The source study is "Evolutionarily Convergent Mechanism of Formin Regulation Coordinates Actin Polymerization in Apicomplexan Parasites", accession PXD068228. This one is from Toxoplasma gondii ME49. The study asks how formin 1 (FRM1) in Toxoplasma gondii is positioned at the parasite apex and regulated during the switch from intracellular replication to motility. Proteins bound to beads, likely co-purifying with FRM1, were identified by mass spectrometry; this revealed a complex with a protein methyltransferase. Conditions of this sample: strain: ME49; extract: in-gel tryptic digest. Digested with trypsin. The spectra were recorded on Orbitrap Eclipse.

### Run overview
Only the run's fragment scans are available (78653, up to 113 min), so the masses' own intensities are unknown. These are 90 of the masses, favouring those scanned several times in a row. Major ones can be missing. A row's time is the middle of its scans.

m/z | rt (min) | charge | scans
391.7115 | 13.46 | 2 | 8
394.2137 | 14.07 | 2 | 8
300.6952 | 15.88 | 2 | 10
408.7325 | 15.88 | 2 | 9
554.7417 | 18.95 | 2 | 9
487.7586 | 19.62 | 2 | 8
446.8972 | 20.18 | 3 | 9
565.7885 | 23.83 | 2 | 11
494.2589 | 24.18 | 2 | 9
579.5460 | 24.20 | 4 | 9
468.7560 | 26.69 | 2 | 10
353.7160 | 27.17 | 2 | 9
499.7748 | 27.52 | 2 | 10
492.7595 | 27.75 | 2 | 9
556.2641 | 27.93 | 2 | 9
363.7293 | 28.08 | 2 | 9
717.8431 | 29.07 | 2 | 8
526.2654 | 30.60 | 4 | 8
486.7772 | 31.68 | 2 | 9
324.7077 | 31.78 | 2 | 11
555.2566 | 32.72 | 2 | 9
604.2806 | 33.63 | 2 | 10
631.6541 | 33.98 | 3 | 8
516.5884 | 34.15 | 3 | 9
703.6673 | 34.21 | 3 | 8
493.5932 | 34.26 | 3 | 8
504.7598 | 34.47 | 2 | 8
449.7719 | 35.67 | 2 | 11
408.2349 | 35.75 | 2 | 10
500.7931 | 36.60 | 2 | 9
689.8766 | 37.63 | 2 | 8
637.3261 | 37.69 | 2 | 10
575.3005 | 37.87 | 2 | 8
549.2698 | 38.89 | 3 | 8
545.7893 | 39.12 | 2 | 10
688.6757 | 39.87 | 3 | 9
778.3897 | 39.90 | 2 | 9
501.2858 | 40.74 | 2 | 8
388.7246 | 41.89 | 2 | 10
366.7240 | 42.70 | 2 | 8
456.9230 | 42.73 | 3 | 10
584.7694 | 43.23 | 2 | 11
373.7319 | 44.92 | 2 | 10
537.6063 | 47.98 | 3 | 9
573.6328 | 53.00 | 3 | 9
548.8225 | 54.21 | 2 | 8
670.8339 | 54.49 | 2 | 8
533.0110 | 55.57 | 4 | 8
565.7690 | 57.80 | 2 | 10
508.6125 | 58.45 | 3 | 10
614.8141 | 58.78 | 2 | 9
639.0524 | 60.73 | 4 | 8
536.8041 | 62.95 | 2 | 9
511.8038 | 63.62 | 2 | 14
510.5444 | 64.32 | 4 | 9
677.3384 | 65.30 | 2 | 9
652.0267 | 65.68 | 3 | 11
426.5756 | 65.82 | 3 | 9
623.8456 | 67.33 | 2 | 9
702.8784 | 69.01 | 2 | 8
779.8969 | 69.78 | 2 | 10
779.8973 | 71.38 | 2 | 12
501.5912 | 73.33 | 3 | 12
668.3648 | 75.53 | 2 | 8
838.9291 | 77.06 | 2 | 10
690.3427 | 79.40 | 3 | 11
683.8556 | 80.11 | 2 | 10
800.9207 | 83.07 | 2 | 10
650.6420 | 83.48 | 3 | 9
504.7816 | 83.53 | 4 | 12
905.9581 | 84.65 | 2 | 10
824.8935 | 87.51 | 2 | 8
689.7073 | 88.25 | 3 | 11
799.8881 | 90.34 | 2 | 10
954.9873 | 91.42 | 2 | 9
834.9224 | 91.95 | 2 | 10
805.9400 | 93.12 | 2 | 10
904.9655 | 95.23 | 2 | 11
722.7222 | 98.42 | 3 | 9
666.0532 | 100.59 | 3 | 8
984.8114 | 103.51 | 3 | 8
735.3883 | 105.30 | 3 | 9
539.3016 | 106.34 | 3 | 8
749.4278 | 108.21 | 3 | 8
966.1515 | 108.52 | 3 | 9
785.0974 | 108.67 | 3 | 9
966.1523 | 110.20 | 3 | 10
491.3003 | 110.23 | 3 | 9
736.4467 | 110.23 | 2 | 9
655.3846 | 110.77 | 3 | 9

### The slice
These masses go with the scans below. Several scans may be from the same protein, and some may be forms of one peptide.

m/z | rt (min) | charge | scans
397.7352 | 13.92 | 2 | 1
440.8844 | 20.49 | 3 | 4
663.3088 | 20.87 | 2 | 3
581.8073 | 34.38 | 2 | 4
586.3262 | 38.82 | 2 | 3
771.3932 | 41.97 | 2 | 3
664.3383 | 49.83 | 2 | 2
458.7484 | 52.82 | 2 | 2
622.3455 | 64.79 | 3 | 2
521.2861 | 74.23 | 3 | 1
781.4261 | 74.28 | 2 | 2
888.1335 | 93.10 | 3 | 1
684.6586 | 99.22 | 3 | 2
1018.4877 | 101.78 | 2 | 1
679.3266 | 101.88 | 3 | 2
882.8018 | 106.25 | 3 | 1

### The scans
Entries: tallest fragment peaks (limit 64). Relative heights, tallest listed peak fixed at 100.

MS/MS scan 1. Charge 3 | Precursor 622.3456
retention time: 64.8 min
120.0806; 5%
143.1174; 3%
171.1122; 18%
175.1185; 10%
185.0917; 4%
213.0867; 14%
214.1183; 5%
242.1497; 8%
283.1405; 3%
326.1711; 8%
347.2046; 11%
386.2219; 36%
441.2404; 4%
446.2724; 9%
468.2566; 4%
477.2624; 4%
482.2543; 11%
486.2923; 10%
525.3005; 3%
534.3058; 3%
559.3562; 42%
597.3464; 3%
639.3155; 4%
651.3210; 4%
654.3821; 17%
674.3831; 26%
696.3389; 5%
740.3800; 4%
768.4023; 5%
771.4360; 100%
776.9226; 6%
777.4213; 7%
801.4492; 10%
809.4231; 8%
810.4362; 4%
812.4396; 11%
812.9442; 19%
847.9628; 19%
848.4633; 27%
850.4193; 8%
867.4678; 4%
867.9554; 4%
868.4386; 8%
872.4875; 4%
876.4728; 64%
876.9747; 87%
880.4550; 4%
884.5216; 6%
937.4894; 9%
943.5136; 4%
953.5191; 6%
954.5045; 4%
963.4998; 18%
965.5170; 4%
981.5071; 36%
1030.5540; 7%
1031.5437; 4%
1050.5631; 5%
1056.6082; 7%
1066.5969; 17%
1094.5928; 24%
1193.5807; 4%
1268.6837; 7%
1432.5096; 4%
Annotated peaks: 771.4360 y7; 876.9747 y17 2+ isotope; 876.4728 y17 2+; 559.3562 y5; 981.5071 b10; 386.2219 y7 2+; 848.4633 y16 2+ isotope; 674.3831 y6; 1094.5928 b11; 847.9628 y16 2+; 812.9442 y15 2+ isotope; 963.4998 b10-H2O; 171.1122 b2; 1066.5969 a11; 213.0867 int PD; 482.2543 b10-H2O 2+; 812.4396 y15 2+; 347.2046 y3; 175.1185 y1; 446.2724 y4; 242.1497 b3; 809.4231 b8; 326.1711 int LPD; 777.4213 y14 2+ isotope; 1268.6837 y12; 1056.6082 y10; 884.5216 y8; 953.5191 a10; 776.9226 y14 2+; 768.4023 y14-NH3 2+; 185.0917 int PD-CO; 867.4678 y17-H2O 2+; 880.4550 b9; 441.2404 b5; 810.4362 b16 2+; 867.9554 y17-NH3 2+; 597.3464 b6; 143.1174 a2
Putative peptide: IGAAQRPDATLPDLVTAR, probability 0.99

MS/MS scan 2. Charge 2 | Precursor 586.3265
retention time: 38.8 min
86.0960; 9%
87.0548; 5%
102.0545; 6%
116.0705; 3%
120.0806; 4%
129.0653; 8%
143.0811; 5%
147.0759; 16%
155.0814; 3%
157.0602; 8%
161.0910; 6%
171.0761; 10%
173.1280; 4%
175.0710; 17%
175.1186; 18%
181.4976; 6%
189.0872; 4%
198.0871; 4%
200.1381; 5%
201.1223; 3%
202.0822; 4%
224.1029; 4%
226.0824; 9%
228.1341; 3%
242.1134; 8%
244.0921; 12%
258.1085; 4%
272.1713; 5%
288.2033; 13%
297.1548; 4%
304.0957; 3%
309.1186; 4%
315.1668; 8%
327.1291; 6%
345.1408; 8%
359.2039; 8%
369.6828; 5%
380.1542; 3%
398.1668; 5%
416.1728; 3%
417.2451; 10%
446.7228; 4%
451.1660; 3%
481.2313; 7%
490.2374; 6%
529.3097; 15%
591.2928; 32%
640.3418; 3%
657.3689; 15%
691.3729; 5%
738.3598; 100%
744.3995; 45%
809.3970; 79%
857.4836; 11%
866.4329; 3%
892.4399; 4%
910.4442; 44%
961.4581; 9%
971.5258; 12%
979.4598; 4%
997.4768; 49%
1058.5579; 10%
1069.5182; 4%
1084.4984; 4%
Annotated peaks: 744.3995 y7; 175.1186 y1; 529.3097 y5; 657.3689 y6; 971.5258 y9; 857.4836 y8; 1058.5579 y10; 86.0960 imm. L/I; 315.1668 b3; 359.2039 y3; 272.1713 y2; 87.0548 imm. N; 173.1280 a2; 297.1548 b3-H2O; 201.1223 b2; 640.3418 y6-NH3
Putative peptide: LSNLSQGLSPR, probability 0.99

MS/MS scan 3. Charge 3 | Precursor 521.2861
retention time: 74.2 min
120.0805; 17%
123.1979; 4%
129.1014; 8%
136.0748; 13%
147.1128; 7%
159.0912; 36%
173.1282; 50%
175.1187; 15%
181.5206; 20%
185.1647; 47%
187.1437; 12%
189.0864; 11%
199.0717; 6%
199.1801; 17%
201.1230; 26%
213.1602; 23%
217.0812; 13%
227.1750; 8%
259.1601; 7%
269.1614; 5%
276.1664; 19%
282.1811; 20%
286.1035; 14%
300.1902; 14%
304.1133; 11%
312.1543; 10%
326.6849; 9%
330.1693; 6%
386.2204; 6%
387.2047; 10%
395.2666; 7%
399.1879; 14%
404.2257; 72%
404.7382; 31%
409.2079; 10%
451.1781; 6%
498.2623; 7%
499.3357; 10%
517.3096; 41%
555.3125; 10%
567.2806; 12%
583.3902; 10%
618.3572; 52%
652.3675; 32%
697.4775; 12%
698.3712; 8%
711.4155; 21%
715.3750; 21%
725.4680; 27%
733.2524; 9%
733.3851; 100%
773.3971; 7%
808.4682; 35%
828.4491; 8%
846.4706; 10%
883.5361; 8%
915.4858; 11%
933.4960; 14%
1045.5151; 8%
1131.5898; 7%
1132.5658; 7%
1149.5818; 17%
Annotated peaks: 733.3851 y6; 404.2257 y3; 618.3572 y5; 173.1282 int LS-CO; 185.1647 a2; 517.3096 y4; 201.1230 int LS; 213.1602 b2; 715.3750 y6-H2O; 282.1811 b3-H2O; 276.1664 y2; 1149.5818 y10; 175.1187 y1; 286.1035 int SES-H2O; 933.4960 y8; 300.1902 b3; 217.0812 int SE; 189.0864 int SE-CO; 304.1133 int SES; 915.4858 y8-H2O; 846.4706 y7; 387.2047 y3-NH3; 698.3712 b7-H2O; 828.4491 y7-H2O; 1045.5151 y9-NH3; 395.2666 b4-H2O; 259.1601 y4 2+; 386.2204 y3-H2O; 199.0717 int SE-H2O
Putative peptide: VLSISESIDTIQTR, probability 0.99

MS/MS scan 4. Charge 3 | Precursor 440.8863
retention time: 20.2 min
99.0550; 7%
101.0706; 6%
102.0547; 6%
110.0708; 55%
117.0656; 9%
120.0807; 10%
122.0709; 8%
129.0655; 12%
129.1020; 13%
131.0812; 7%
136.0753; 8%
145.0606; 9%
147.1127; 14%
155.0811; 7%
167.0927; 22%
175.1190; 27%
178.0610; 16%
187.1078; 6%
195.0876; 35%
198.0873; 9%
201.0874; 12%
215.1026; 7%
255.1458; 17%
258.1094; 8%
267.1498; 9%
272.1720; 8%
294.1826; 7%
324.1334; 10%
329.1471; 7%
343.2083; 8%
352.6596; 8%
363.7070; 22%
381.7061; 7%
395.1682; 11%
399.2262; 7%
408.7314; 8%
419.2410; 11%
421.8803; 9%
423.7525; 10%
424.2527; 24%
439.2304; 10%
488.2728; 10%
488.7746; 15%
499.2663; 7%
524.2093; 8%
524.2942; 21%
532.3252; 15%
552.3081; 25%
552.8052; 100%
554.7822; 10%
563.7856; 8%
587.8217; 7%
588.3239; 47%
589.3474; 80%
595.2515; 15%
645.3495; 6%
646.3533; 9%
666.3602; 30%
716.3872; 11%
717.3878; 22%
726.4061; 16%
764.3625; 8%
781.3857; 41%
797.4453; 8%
Annotated peaks: 589.3474 y5; 110.0708 imm. H; 195.0876 b2; 175.1190 y1; 167.0927 a2; 363.7070 y6 2+; 255.1458 y2-NH3; 726.4061 y6; 595.2515 b6; 532.3252 y4; 201.0874 int EA; 395.1682 b4; 419.2410 y3; 554.7822 y10-H2O 2+; 120.0807 imm. F; 324.1334 b3; 198.0873 b4 2+; 421.8803 y11 3+; 563.7856 y10 2+; 797.4453 y7; 272.1720 y2; 524.2093 b5; 399.2262 y7 2+; 499.2663 y9 2+; 102.0547 imm. E
Putative peptide: GHEAEAHGLFPR, probability 0.99

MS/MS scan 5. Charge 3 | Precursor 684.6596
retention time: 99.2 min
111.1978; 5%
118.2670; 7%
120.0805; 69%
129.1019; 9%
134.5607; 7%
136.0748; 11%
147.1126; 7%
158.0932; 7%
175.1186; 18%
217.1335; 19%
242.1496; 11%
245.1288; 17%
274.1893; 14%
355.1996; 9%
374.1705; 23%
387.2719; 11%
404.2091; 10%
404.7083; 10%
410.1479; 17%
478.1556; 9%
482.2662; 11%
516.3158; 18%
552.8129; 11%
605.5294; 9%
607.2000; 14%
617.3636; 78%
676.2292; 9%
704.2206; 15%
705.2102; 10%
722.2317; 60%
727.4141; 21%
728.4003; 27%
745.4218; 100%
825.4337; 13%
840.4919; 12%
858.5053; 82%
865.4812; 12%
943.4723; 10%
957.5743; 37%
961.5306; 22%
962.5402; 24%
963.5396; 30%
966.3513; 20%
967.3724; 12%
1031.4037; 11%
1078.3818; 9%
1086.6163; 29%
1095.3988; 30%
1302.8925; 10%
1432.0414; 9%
Annotated peaks: 745.4218 y6; 858.5053 y7; 617.3636 y5; 120.0805 imm. F; 722.2317 b6; 957.5743 y8; 1095.3988 b9; 1086.6163 y9; 728.4003 y6-NH3; 374.1705 int PFE; 727.4141 y6-H2O; 966.3513 b8; 217.1335 int PF-CO; 175.1186 y1; 516.3158 y4; 245.1288 int PF; 704.2206 b6-H2O; 274.1893 y2; 607.2000 b5; 840.4919 y7-H2O; 387.2719 y3; 1031.4037 b9-CH4SO; 242.1496 int LQ; 705.2102 b6-NH3; 478.1556 b4; 158.0932 y1-NH3
Putative peptide: M[Oxidation]TDNEDPFEVLQTEIVR, probability 0.99

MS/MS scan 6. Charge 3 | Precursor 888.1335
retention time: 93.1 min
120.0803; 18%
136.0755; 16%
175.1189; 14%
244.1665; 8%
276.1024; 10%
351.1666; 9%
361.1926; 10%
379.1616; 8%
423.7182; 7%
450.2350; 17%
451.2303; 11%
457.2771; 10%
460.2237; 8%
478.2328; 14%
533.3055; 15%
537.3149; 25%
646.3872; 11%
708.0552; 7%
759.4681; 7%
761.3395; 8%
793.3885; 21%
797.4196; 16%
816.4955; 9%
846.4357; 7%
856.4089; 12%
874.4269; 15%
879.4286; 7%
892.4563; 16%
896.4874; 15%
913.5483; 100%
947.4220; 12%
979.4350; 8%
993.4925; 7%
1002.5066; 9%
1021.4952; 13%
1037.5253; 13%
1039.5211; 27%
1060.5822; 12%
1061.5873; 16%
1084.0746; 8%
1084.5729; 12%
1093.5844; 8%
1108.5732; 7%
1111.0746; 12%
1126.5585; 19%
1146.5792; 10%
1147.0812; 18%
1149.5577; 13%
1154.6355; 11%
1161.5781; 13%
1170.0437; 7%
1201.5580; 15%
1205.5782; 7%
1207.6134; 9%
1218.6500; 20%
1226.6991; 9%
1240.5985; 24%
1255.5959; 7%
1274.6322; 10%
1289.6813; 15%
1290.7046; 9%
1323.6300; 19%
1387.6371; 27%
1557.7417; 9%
Annotated peaks: 913.5483 y9; 1218.6500 y12; 450.2350 a5; 136.0755 imm. Y; 1289.6813 y13; 533.3055 y5; 478.2328 b5; 175.1189 y1; 1084.5729 y24-NH3 2+; 1060.5822 y10; 646.3872 y6; 1274.6322 b15; 457.2771 y9 2+; 816.4955 y8; 351.1666 a4; 379.1616 b4; 460.2237 b5-H2O; 1084.0746 y24-H2O 2+; 759.4681 y7
Putative peptide: GTGYVPGSASLGGGIVAGTM[Oxidation]PGLLTGSLR, probability 0.90

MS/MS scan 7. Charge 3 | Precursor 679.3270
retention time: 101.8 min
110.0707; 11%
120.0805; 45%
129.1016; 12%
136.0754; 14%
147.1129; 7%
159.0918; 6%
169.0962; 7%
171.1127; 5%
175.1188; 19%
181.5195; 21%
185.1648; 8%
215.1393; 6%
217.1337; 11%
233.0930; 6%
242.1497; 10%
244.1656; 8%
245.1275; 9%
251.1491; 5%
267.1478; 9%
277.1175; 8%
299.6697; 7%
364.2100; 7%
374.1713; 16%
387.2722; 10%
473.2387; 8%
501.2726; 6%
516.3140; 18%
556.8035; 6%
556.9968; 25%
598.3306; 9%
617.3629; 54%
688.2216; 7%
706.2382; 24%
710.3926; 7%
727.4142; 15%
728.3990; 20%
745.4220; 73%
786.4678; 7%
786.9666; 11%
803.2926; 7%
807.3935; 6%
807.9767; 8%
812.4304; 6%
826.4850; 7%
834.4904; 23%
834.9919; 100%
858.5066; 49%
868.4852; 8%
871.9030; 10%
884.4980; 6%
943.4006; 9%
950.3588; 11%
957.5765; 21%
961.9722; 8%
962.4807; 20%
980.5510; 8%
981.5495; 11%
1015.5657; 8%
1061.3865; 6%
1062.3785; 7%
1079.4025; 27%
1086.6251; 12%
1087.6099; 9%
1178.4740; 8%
Against scan 5, the neutral mass is about 16.00 Da lighter. Shared peaks include scan 5's y1, y3, y4, y5, y6, y7, y8 and y9. Shifted by that mass: that scan's b6 to 706.2382, b8 to 950.3588, b9 to 1079.4025.
Annotated peaks: 745.4220 y6; 617.3629 y5; 858.5066 y7; 120.0805 imm. F; 1079.4025 b9; 706.2382 b6; 957.5765 y8; 728.3990 y6-NH3; 175.1188 y1; 516.3140 y4; 374.1713 int PFE; 727.4142 y6-H2O; 1086.6251 y9; 950.3588 b8; 217.1337 int PF-CO; 242.1497 int LQ; 387.2722 y3; 245.1275 int PF; 473.2387 int PFEV; 1178.4740 b10; 277.1175 int FE; 1062.3785 b9-NH3; 803.2926 b7; 688.2216 b6-H2O; 364.2100 y6-H2O 2+; 1061.3865 b9-H2O; 233.0930 b2
Putative peptide: MTDNEDPFEVLQTEIVR, probability 0.99

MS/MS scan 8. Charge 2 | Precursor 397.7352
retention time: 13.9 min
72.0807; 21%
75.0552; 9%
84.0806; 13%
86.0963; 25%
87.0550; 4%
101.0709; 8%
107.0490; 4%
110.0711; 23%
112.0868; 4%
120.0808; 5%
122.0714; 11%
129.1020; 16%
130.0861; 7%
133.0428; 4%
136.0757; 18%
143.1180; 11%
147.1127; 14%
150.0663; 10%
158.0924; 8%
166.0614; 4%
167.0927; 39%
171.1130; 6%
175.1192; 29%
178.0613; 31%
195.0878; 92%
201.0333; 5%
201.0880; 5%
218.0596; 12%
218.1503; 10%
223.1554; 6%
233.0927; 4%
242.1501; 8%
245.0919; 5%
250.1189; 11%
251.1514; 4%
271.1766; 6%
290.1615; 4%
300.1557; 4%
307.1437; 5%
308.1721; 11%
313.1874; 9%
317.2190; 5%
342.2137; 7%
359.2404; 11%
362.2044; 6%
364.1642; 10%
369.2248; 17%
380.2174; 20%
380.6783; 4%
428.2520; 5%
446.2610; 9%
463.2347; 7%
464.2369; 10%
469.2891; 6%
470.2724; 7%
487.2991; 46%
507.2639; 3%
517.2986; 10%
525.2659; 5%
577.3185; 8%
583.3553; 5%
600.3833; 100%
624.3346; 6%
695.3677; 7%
Annotated peaks: 600.3833 y5; 195.0878 b2; 487.2991 y4; 167.0927 a2; 175.1192 y1; 86.0963 imm. L/I; 110.0711 imm. H; 369.2248 y6 2+; 308.1721 b3; 359.2404 y3; 313.1874 int LQA; 242.1501 int LQ; 101.0709 imm. Q; 158.0924 y1-NH3; 342.2137 y3-NH3; 470.2724 y4-NH3; 271.1766 y2-NH3; 469.2891 y4-H2O; 223.1554 int HL-CO; 583.3553 y5-NH3; 112.0868 imm. R-NH3; 290.1615 b3-H2O; 251.1514 int HL; 507.2639 b5
Putative peptide: GHLQALR, probability 0.99
Probable co-eluting peptide: VAVYSQK (2+, m/z 397.72): 147.1127 y1; 171.1130 b2; 362.2044 y3; 525.2659 y4; 624.3346 y5; 695.3677 y6

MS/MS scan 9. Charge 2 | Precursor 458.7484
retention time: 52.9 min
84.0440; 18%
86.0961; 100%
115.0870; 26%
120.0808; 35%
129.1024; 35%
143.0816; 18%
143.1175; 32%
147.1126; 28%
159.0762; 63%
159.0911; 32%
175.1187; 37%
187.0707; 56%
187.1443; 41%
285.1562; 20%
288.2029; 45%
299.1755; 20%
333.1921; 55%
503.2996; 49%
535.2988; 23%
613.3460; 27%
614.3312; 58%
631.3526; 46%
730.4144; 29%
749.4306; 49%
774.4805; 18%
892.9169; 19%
Annotated peaks: 86.0961 imm. L/I; 159.0762 a2; 614.3312 y5-NH3; 187.0707 b2; 333.1921 y2; 503.2996 y4; 631.3526 y5; 129.1024 y1-H2O; 159.0911 imm. W; 730.4144 y6; 147.1126 y1; 285.1562 int VQG; 84.0440 imm. Q-NH3
Putative peptide: DAVQGLWK, probability 0.99

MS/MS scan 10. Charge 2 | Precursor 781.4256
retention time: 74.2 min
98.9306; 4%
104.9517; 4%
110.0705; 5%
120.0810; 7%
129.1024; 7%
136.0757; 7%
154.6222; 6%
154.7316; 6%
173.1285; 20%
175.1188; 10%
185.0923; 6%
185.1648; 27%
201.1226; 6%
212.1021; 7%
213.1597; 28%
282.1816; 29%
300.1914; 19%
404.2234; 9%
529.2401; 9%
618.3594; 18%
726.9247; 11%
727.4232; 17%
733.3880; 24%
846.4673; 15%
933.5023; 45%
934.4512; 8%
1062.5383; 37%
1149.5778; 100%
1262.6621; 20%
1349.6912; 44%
Same neutral mass as scan 3, in a different charge state and at about the same time. Shared peaks include scan 3's b3, y1, y3, y5, y6, y7, y8 and y10.
Annotated peaks: 1149.5778 y10; 933.5023 y8; 1349.6912 y12; 1062.5383 y9; 282.1816 b3-H2O; 213.1597 b2; 185.1648 a2; 733.3880 y6; 1262.6621 y11; 173.1285 int LS-CO; 300.1914 b3; 618.3594 y5; 846.4673 y7; 175.1188 y1; 404.2234 y3; 201.1226 int LS
Putative peptide: VLSISESIDTIQTR, probability 0.99

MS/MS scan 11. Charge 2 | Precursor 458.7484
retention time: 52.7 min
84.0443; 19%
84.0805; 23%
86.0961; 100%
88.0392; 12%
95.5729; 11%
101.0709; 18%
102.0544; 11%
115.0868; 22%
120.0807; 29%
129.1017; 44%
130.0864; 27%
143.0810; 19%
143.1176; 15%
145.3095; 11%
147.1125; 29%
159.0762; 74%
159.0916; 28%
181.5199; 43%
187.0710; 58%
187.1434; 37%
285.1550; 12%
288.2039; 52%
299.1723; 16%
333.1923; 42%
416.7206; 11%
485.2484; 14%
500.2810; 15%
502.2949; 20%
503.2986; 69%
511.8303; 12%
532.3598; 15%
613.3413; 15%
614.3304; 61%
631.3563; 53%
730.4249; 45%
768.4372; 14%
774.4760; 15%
Same precursor as scan 9 and at about the same time. Shared peaks include scan 9's b2, y1, y2, y4, y5 and y6.
Annotated peaks: 86.0961 imm. L/I; 159.0762 a2; 503.2986 y4; 614.3304 y5-NH3; 187.0710 b2; 631.3563 y5; 730.4249 y6; 129.1017 y1-H2O; 333.1923 y2; 147.1125 y1; 159.0916 imm. W; 130.0864 y1-NH3; 84.0805 imm. K-NH3; 84.0443 imm. Q-NH3; 101.0709 imm. Q; 299.1723 int AVQ; 485.2484 int QGLW; 88.0392 a1; 285.1550 int VQG
Putative peptide: DAVQGLWK, probability 0.99

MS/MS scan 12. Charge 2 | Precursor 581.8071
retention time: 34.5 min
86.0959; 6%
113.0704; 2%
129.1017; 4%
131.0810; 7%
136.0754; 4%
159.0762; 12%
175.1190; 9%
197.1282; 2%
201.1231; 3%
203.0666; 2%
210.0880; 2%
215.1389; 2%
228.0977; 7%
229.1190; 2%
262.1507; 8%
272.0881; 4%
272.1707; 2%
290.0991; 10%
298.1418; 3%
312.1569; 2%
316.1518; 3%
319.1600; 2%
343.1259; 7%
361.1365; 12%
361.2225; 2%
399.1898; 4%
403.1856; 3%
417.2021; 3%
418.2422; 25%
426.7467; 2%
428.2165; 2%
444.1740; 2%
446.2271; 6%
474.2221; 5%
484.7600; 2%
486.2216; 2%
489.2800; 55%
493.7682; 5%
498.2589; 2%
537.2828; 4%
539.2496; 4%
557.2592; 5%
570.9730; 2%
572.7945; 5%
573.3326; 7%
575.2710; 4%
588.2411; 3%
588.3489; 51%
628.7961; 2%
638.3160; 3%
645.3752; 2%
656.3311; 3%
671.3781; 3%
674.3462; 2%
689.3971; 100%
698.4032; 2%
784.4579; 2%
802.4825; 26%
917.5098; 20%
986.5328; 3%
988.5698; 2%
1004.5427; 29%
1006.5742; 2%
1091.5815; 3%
Annotated peaks: 689.3971 y7; 489.2800 y5; 588.3489 y6; 1004.5427 y10; 802.4825 y8; 418.2422 y4; 917.5098 y9; 159.0762 b2; 361.1365 b4; 290.0991 int SSD; 175.1190 y1; 262.1507 y2; 131.0810 a2; 343.1259 b4-H2O; 228.0977 b3-H2O; 446.2271 a5; 86.0959 imm. L/I; 557.2592 b6-H2O; 474.2221 b5; 493.7682 y10-H2O 2+; 537.2828 y11-H2O 2+; 272.0881 int SSD-H2O; 575.2710 b6; 298.1418 int SDL-H2O; 1091.5815 y11; 656.3311 b7-H2O; 201.1231 int TV; 986.5328 y10-H2O; 403.1856 int SSDL; 417.2021 int SDLT; 316.1518 int SDL; 197.1282 int LT-H2O; 229.1190 int DL; 215.1389 int LT; 361.2225 y3; 674.3462 b7; 203.0666 int SD
Putative peptide: ASSDLTVAGVSR, probability 0.99

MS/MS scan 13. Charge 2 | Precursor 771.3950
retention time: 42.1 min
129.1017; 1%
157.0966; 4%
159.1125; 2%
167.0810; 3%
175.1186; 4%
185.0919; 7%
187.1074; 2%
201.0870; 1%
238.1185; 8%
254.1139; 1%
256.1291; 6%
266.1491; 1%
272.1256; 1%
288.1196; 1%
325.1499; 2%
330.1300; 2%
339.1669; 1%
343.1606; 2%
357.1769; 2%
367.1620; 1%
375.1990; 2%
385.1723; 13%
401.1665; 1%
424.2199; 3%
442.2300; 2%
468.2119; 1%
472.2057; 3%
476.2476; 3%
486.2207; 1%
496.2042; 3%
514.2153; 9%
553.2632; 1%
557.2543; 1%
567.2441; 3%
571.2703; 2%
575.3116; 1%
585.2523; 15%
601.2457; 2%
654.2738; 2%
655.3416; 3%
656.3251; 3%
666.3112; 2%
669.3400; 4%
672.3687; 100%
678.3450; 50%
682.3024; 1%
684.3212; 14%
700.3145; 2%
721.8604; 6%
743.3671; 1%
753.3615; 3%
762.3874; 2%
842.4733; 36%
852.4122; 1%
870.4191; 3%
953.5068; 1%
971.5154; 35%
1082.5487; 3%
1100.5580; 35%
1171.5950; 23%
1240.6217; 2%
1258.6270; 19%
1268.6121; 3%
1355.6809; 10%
Annotated peaks: 672.3687 y6; 678.3450 y13 2+; 842.4733 y8; 1100.5580 y10; 971.5154 y9; 1171.5950 y11; 1258.6270 y12; 585.2523 int PSAEEA; 385.1723 int PSAE; 1355.6809 y13; 514.2153 int PSAEE; 238.1185 int PSA-H2O; 185.0919 int SP; 721.8604 y14 2+; 256.1291 int PSA; 669.3400 y13-H2O 2+; 175.1186 y1; 157.0966 int SP-CO; 476.2476 y4; 1082.5487 y10-H2O; 870.4191 b9; 655.3416 y6-NH3; 167.0810 int SP-H2O; 424.2199 b5-H2O; 375.1990 y3; 330.1300 int AEE; 159.1125 a2; 1240.6217 y12-H2O; 442.2300 b5; 343.1606 int SPSA; 571.2703 b6; 700.3145 b7; 762.3874 precursor-H2O 2+; 187.1074 b2; 953.5068 y9-H2O; 201.0870 int AE; 266.1491 b3-H2O; 553.2632 b6-H2O; 288.1196 int SAE; 575.3116 y5; 401.1665 int AEEA; 272.1256 int SPS; 682.3024 b7-H2O; 254.1139 int SPS-H2O; 852.4122 b9-H2O
Putative peptide: VSPSAEEAVPVTAER, probability 0.99

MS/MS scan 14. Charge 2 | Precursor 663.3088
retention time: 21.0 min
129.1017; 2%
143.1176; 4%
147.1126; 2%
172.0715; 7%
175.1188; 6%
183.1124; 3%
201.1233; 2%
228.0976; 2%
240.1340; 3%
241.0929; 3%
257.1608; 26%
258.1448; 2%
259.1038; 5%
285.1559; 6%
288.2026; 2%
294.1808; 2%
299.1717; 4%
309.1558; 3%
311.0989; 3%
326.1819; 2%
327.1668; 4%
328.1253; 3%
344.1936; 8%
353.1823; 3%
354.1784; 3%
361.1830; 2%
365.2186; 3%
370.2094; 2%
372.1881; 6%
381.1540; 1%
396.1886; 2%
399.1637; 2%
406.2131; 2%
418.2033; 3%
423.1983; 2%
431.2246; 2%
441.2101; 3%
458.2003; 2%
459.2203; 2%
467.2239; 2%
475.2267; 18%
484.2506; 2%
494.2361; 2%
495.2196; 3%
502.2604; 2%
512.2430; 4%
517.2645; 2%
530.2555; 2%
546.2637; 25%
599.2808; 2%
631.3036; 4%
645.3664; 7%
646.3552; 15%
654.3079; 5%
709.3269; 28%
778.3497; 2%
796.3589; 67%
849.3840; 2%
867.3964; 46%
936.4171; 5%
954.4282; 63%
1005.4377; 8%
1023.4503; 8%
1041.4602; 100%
Annotated peaks: 1041.4602 y11; 796.3589 y8; 954.4282 y10; 867.3964 y9; 709.3269 y7; 257.1608 a4; 546.2637 y6; 475.2267 y5; 1023.4503 y11-H2O; 344.1936 a5; 172.0715 b3; 372.1881 b5; 285.1559 b4; 175.1188 y1; 654.3079 precursor-H2O 2+; 936.4171 y10-H2O; 512.2430 b7-H2O; 418.2033 y4; 240.1340 int GLS-H2O; 441.2101 b6-H2O; 354.1784 b5-H2O; 183.1124 int LS-H2O; 258.1448 int GLS; 599.2808 b8-H2O; 778.3497 y8-H2O; 431.2246 a6; 849.3840 y9-H2O; 458.2003 y5-NH3; 361.1830 y3; 201.1233 int LS; 502.2604 a7; 459.2203 b6; 530.2555 b7
Putative peptide: GGGLSSASYAGGGER, probability 0.99

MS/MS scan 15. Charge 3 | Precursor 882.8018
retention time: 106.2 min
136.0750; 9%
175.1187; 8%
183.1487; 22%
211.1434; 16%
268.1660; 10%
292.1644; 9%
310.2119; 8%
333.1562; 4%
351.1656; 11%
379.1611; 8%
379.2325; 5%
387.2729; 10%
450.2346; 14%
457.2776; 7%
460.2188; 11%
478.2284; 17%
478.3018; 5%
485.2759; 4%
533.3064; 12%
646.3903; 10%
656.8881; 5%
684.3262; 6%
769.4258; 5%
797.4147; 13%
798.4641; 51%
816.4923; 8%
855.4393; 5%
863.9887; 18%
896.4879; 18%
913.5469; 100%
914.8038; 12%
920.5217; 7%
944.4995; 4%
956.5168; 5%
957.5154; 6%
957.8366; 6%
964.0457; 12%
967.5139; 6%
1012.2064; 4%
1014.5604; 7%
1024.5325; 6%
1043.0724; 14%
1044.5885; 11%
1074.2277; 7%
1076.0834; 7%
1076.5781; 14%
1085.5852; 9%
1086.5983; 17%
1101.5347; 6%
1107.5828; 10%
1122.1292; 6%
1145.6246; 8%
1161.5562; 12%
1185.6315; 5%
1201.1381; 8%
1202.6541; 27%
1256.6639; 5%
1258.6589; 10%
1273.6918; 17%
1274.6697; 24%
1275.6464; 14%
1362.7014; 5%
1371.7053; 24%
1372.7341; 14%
Compared with scan 6, the neutral mass is about 16.00 Da lighter. The peaks in common include scan 6's b4, b5, y1, y5, y6, y8, y9 and y9 2+. Moved by the same mass: scan 6's y10 to 1044.5885, y12 to 1202.6541, y13 to 1273.6918.
Annotated peaks: 913.5469 y9; 1202.6541 y12; 478.2284 b5; 1273.6918 y13; 450.2346 a5; 1076.5781 y24-NH3 2+; 1161.5562 b14; 533.3064 y5; 460.2188 b5-H2O; 351.1656 a4; 1044.5885 y10; 268.1660 int PGL; 646.3903 y6; 136.0750 imm. Y; 175.1187 y1; 816.4923 y8; 1145.6246 y11; 379.1611 b4; 457.2776 y9 2+; 1076.0834 y24-H2O 2+; 1256.6639 y13-NH3; 1185.6315 y12-NH3
Putative peptide: GTGYVPGSASLGGGIVAGTMPGLLTGSLR, probability 0.90

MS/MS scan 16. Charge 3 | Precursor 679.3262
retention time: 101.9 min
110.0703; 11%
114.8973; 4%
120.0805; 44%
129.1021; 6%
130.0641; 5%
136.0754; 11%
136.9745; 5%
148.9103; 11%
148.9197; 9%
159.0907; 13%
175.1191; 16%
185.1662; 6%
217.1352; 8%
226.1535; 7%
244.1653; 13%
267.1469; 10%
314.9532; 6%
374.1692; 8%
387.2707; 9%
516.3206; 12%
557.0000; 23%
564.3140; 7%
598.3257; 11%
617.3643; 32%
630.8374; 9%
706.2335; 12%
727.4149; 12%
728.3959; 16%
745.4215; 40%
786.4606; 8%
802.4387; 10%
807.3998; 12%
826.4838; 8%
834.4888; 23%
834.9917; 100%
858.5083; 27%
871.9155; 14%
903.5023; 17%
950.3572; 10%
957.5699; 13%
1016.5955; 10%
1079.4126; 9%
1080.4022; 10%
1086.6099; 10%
The same precursor as scan 7 and at about the same time. The peaks in common include scan 7's y1, y3, y4, y5, y6, y7, y8 and y9.
Annotated peaks: 120.0805 imm. F; 745.4215 y6; 617.3643 y5; 858.5083 y7; 728.3959 y6-NH3; 175.1191 y1; 957.5699 y8; 516.3206 y4; 706.2335 b6; 727.4149 y6-H2O; 1086.6099 y9; 950.3572 b8; 1079.4126 b9; 387.2707 y3; 374.1692 int PFE
Putative peptide: MTDNEDPFEVLQTEIVR, probability 0.99

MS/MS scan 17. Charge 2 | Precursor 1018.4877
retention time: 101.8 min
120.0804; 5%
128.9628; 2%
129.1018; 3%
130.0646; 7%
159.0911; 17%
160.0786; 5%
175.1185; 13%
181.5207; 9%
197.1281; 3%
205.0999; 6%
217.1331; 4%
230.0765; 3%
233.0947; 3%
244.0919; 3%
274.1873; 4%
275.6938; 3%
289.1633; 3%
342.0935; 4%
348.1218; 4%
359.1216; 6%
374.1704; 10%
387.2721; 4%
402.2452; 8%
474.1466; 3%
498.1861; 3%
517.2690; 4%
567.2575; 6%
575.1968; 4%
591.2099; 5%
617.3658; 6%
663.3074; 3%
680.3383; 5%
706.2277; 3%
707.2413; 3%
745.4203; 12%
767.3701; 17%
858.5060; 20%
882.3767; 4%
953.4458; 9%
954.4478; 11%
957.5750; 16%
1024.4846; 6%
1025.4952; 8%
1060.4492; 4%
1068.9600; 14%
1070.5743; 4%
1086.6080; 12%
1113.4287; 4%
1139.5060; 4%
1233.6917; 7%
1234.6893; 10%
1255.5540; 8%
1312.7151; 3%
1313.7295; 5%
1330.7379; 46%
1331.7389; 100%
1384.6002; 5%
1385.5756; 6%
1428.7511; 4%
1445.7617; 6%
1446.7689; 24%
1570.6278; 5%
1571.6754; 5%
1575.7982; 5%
Same neutral mass as scan 7, at another charge and at about the same time. Shared peaks include scan 7's b6, y1, y3, y5, y6, y7, y8 and y9.
Annotated peaks: 1330.7379 y11; 858.5060 y7; 957.5750 y8; 175.1185 y1; 1086.6080 y9; 745.4203 y6; 1234.6893 y10 isotope; 374.1704 int PFE; 1233.6917 y10; 617.3658 y5; 1445.7617 y12; 205.0999 a2; 359.1216 int DNE; 591.2099 b5; 1313.7295 y11-H2O isotope; 120.0804 imm. F; 387.2721 y3; 348.1218 b3; 274.1873 y2; 1428.7511 y12-NH3; 1312.7151 y11-H2O; 474.1466 int DNED; 706.2277 b6; 233.0947 b2
Putative peptide: MTDNEDPFEVLQTEIVR, probability 0.99

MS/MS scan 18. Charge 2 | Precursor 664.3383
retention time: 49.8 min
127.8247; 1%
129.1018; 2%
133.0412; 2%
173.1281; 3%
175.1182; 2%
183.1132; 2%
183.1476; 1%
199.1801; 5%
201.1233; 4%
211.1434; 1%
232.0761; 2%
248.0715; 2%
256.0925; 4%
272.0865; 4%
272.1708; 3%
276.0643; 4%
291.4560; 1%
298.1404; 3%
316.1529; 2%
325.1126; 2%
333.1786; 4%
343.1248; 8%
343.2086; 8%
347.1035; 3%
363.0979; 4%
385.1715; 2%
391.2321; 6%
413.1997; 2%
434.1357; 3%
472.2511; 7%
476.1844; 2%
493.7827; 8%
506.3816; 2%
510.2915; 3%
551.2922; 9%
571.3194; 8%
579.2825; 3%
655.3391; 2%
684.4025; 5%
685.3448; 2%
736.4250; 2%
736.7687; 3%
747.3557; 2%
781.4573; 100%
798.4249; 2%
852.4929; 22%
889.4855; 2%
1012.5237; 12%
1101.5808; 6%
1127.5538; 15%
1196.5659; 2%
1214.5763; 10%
Annotated peaks: 781.4573 y7; 852.4929 y8; 1127.5538 y10; 1012.5237 y9; 1214.5763 y11; 571.3194 y5; 343.2086 y3; 472.2511 y4; 391.2321 y7 2+; 684.4025 y6; 201.1233 b2; 276.0643 int DC[Carbamidomethyl]; 363.0979 int SDC[Carbamidomethyl]; 272.1708 y2; 173.1281 a2; 434.1357 int SDC[Carbamidomethyl]A; 510.2915 int PLVEA; 298.1404 b3-H2O; 347.1035 int DC[Carbamidomethyl]A; 476.1844 b4; 232.0761 int C[Carbamidomethyl]A; 316.1529 b3; 1196.5659 y11-H2O; 133.0412 imm. C(cam); 248.0715 int DC[Carbamidomethyl]-CO; 183.1132 b2-H2O; 175.1182 y1; 183.1476 int PL-CO; 211.1434 int PL
Putative peptide: LSDC[Carbamidomethyl]APLVEAPR, probability 0.99

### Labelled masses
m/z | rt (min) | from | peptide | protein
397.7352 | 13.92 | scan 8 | GHLQALR | Uncharacterized protein (S8F4B9)
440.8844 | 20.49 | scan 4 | GHEAEAHGLFPR | Uncharacterized protein (S8F4B9)
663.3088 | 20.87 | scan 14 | GGGLSSASYAGGGER | Uncharacterized protein (S8F4B9)
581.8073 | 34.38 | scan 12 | ASSDLTVAGVSR | Uncharacterized protein (S8F4B9)
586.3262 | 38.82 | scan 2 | LSNLSQGLSPR | Uncharacterized protein (S8F4B9)
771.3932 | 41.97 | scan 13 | VSPSAEEAVPVTAER | Uncharacterized protein (S8F4B9)
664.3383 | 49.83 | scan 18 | LSDC[Carbamidomethyl]APLVEAPR | Uncharacterized protein (S8F4B9)
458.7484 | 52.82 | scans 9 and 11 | DAVQGLWK | Uncharacterized protein (S8F4B9)
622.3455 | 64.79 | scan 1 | IGAAQRPDATLPDLVTAR | Uncharacterized protein (S8F4B9)
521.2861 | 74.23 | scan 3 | VLSISESIDTIQTR | Uncharacterized protein (S8F4B9)
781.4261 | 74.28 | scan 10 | VLSISESIDTIQTR | Uncharacterized protein (S8F4B9)
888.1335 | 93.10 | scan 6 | GTGYVPGSASLGGGIVAGTM[Oxidation]PGLLTGSLR | Uncharacterized protein (S8F4B9)
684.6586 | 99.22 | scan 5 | M[Oxidation]TDNEDPFEVLQTEIVR | Uncharacterized protein (S8F4B9)
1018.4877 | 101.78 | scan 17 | MTDNEDPFEVLQTEIVR | Uncharacterized protein (S8F4B9)
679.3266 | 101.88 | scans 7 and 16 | MTDNEDPFEVLQTEIVR | Uncharacterized protein (S8F4B9)
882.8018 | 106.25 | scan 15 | GTGYVPGSASLGGGIVAGTMPGLLTGSLR | Uncharacterized protein (S8F4B9)

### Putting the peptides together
- Scans 1, 2, 3, 4, 5, 6, 7, 8, 9, 10, 11, 12, 13, 14, 15, 16, 17 and 18: 12 peptides of Uncharacterized protein (TGME49_260520, S8F4B9). These scans cover residues 115-126, 177-203, 223-250, 346-352, 359-370, 373-380, 429-442, 487-515 and 651-683 of its 742 residues.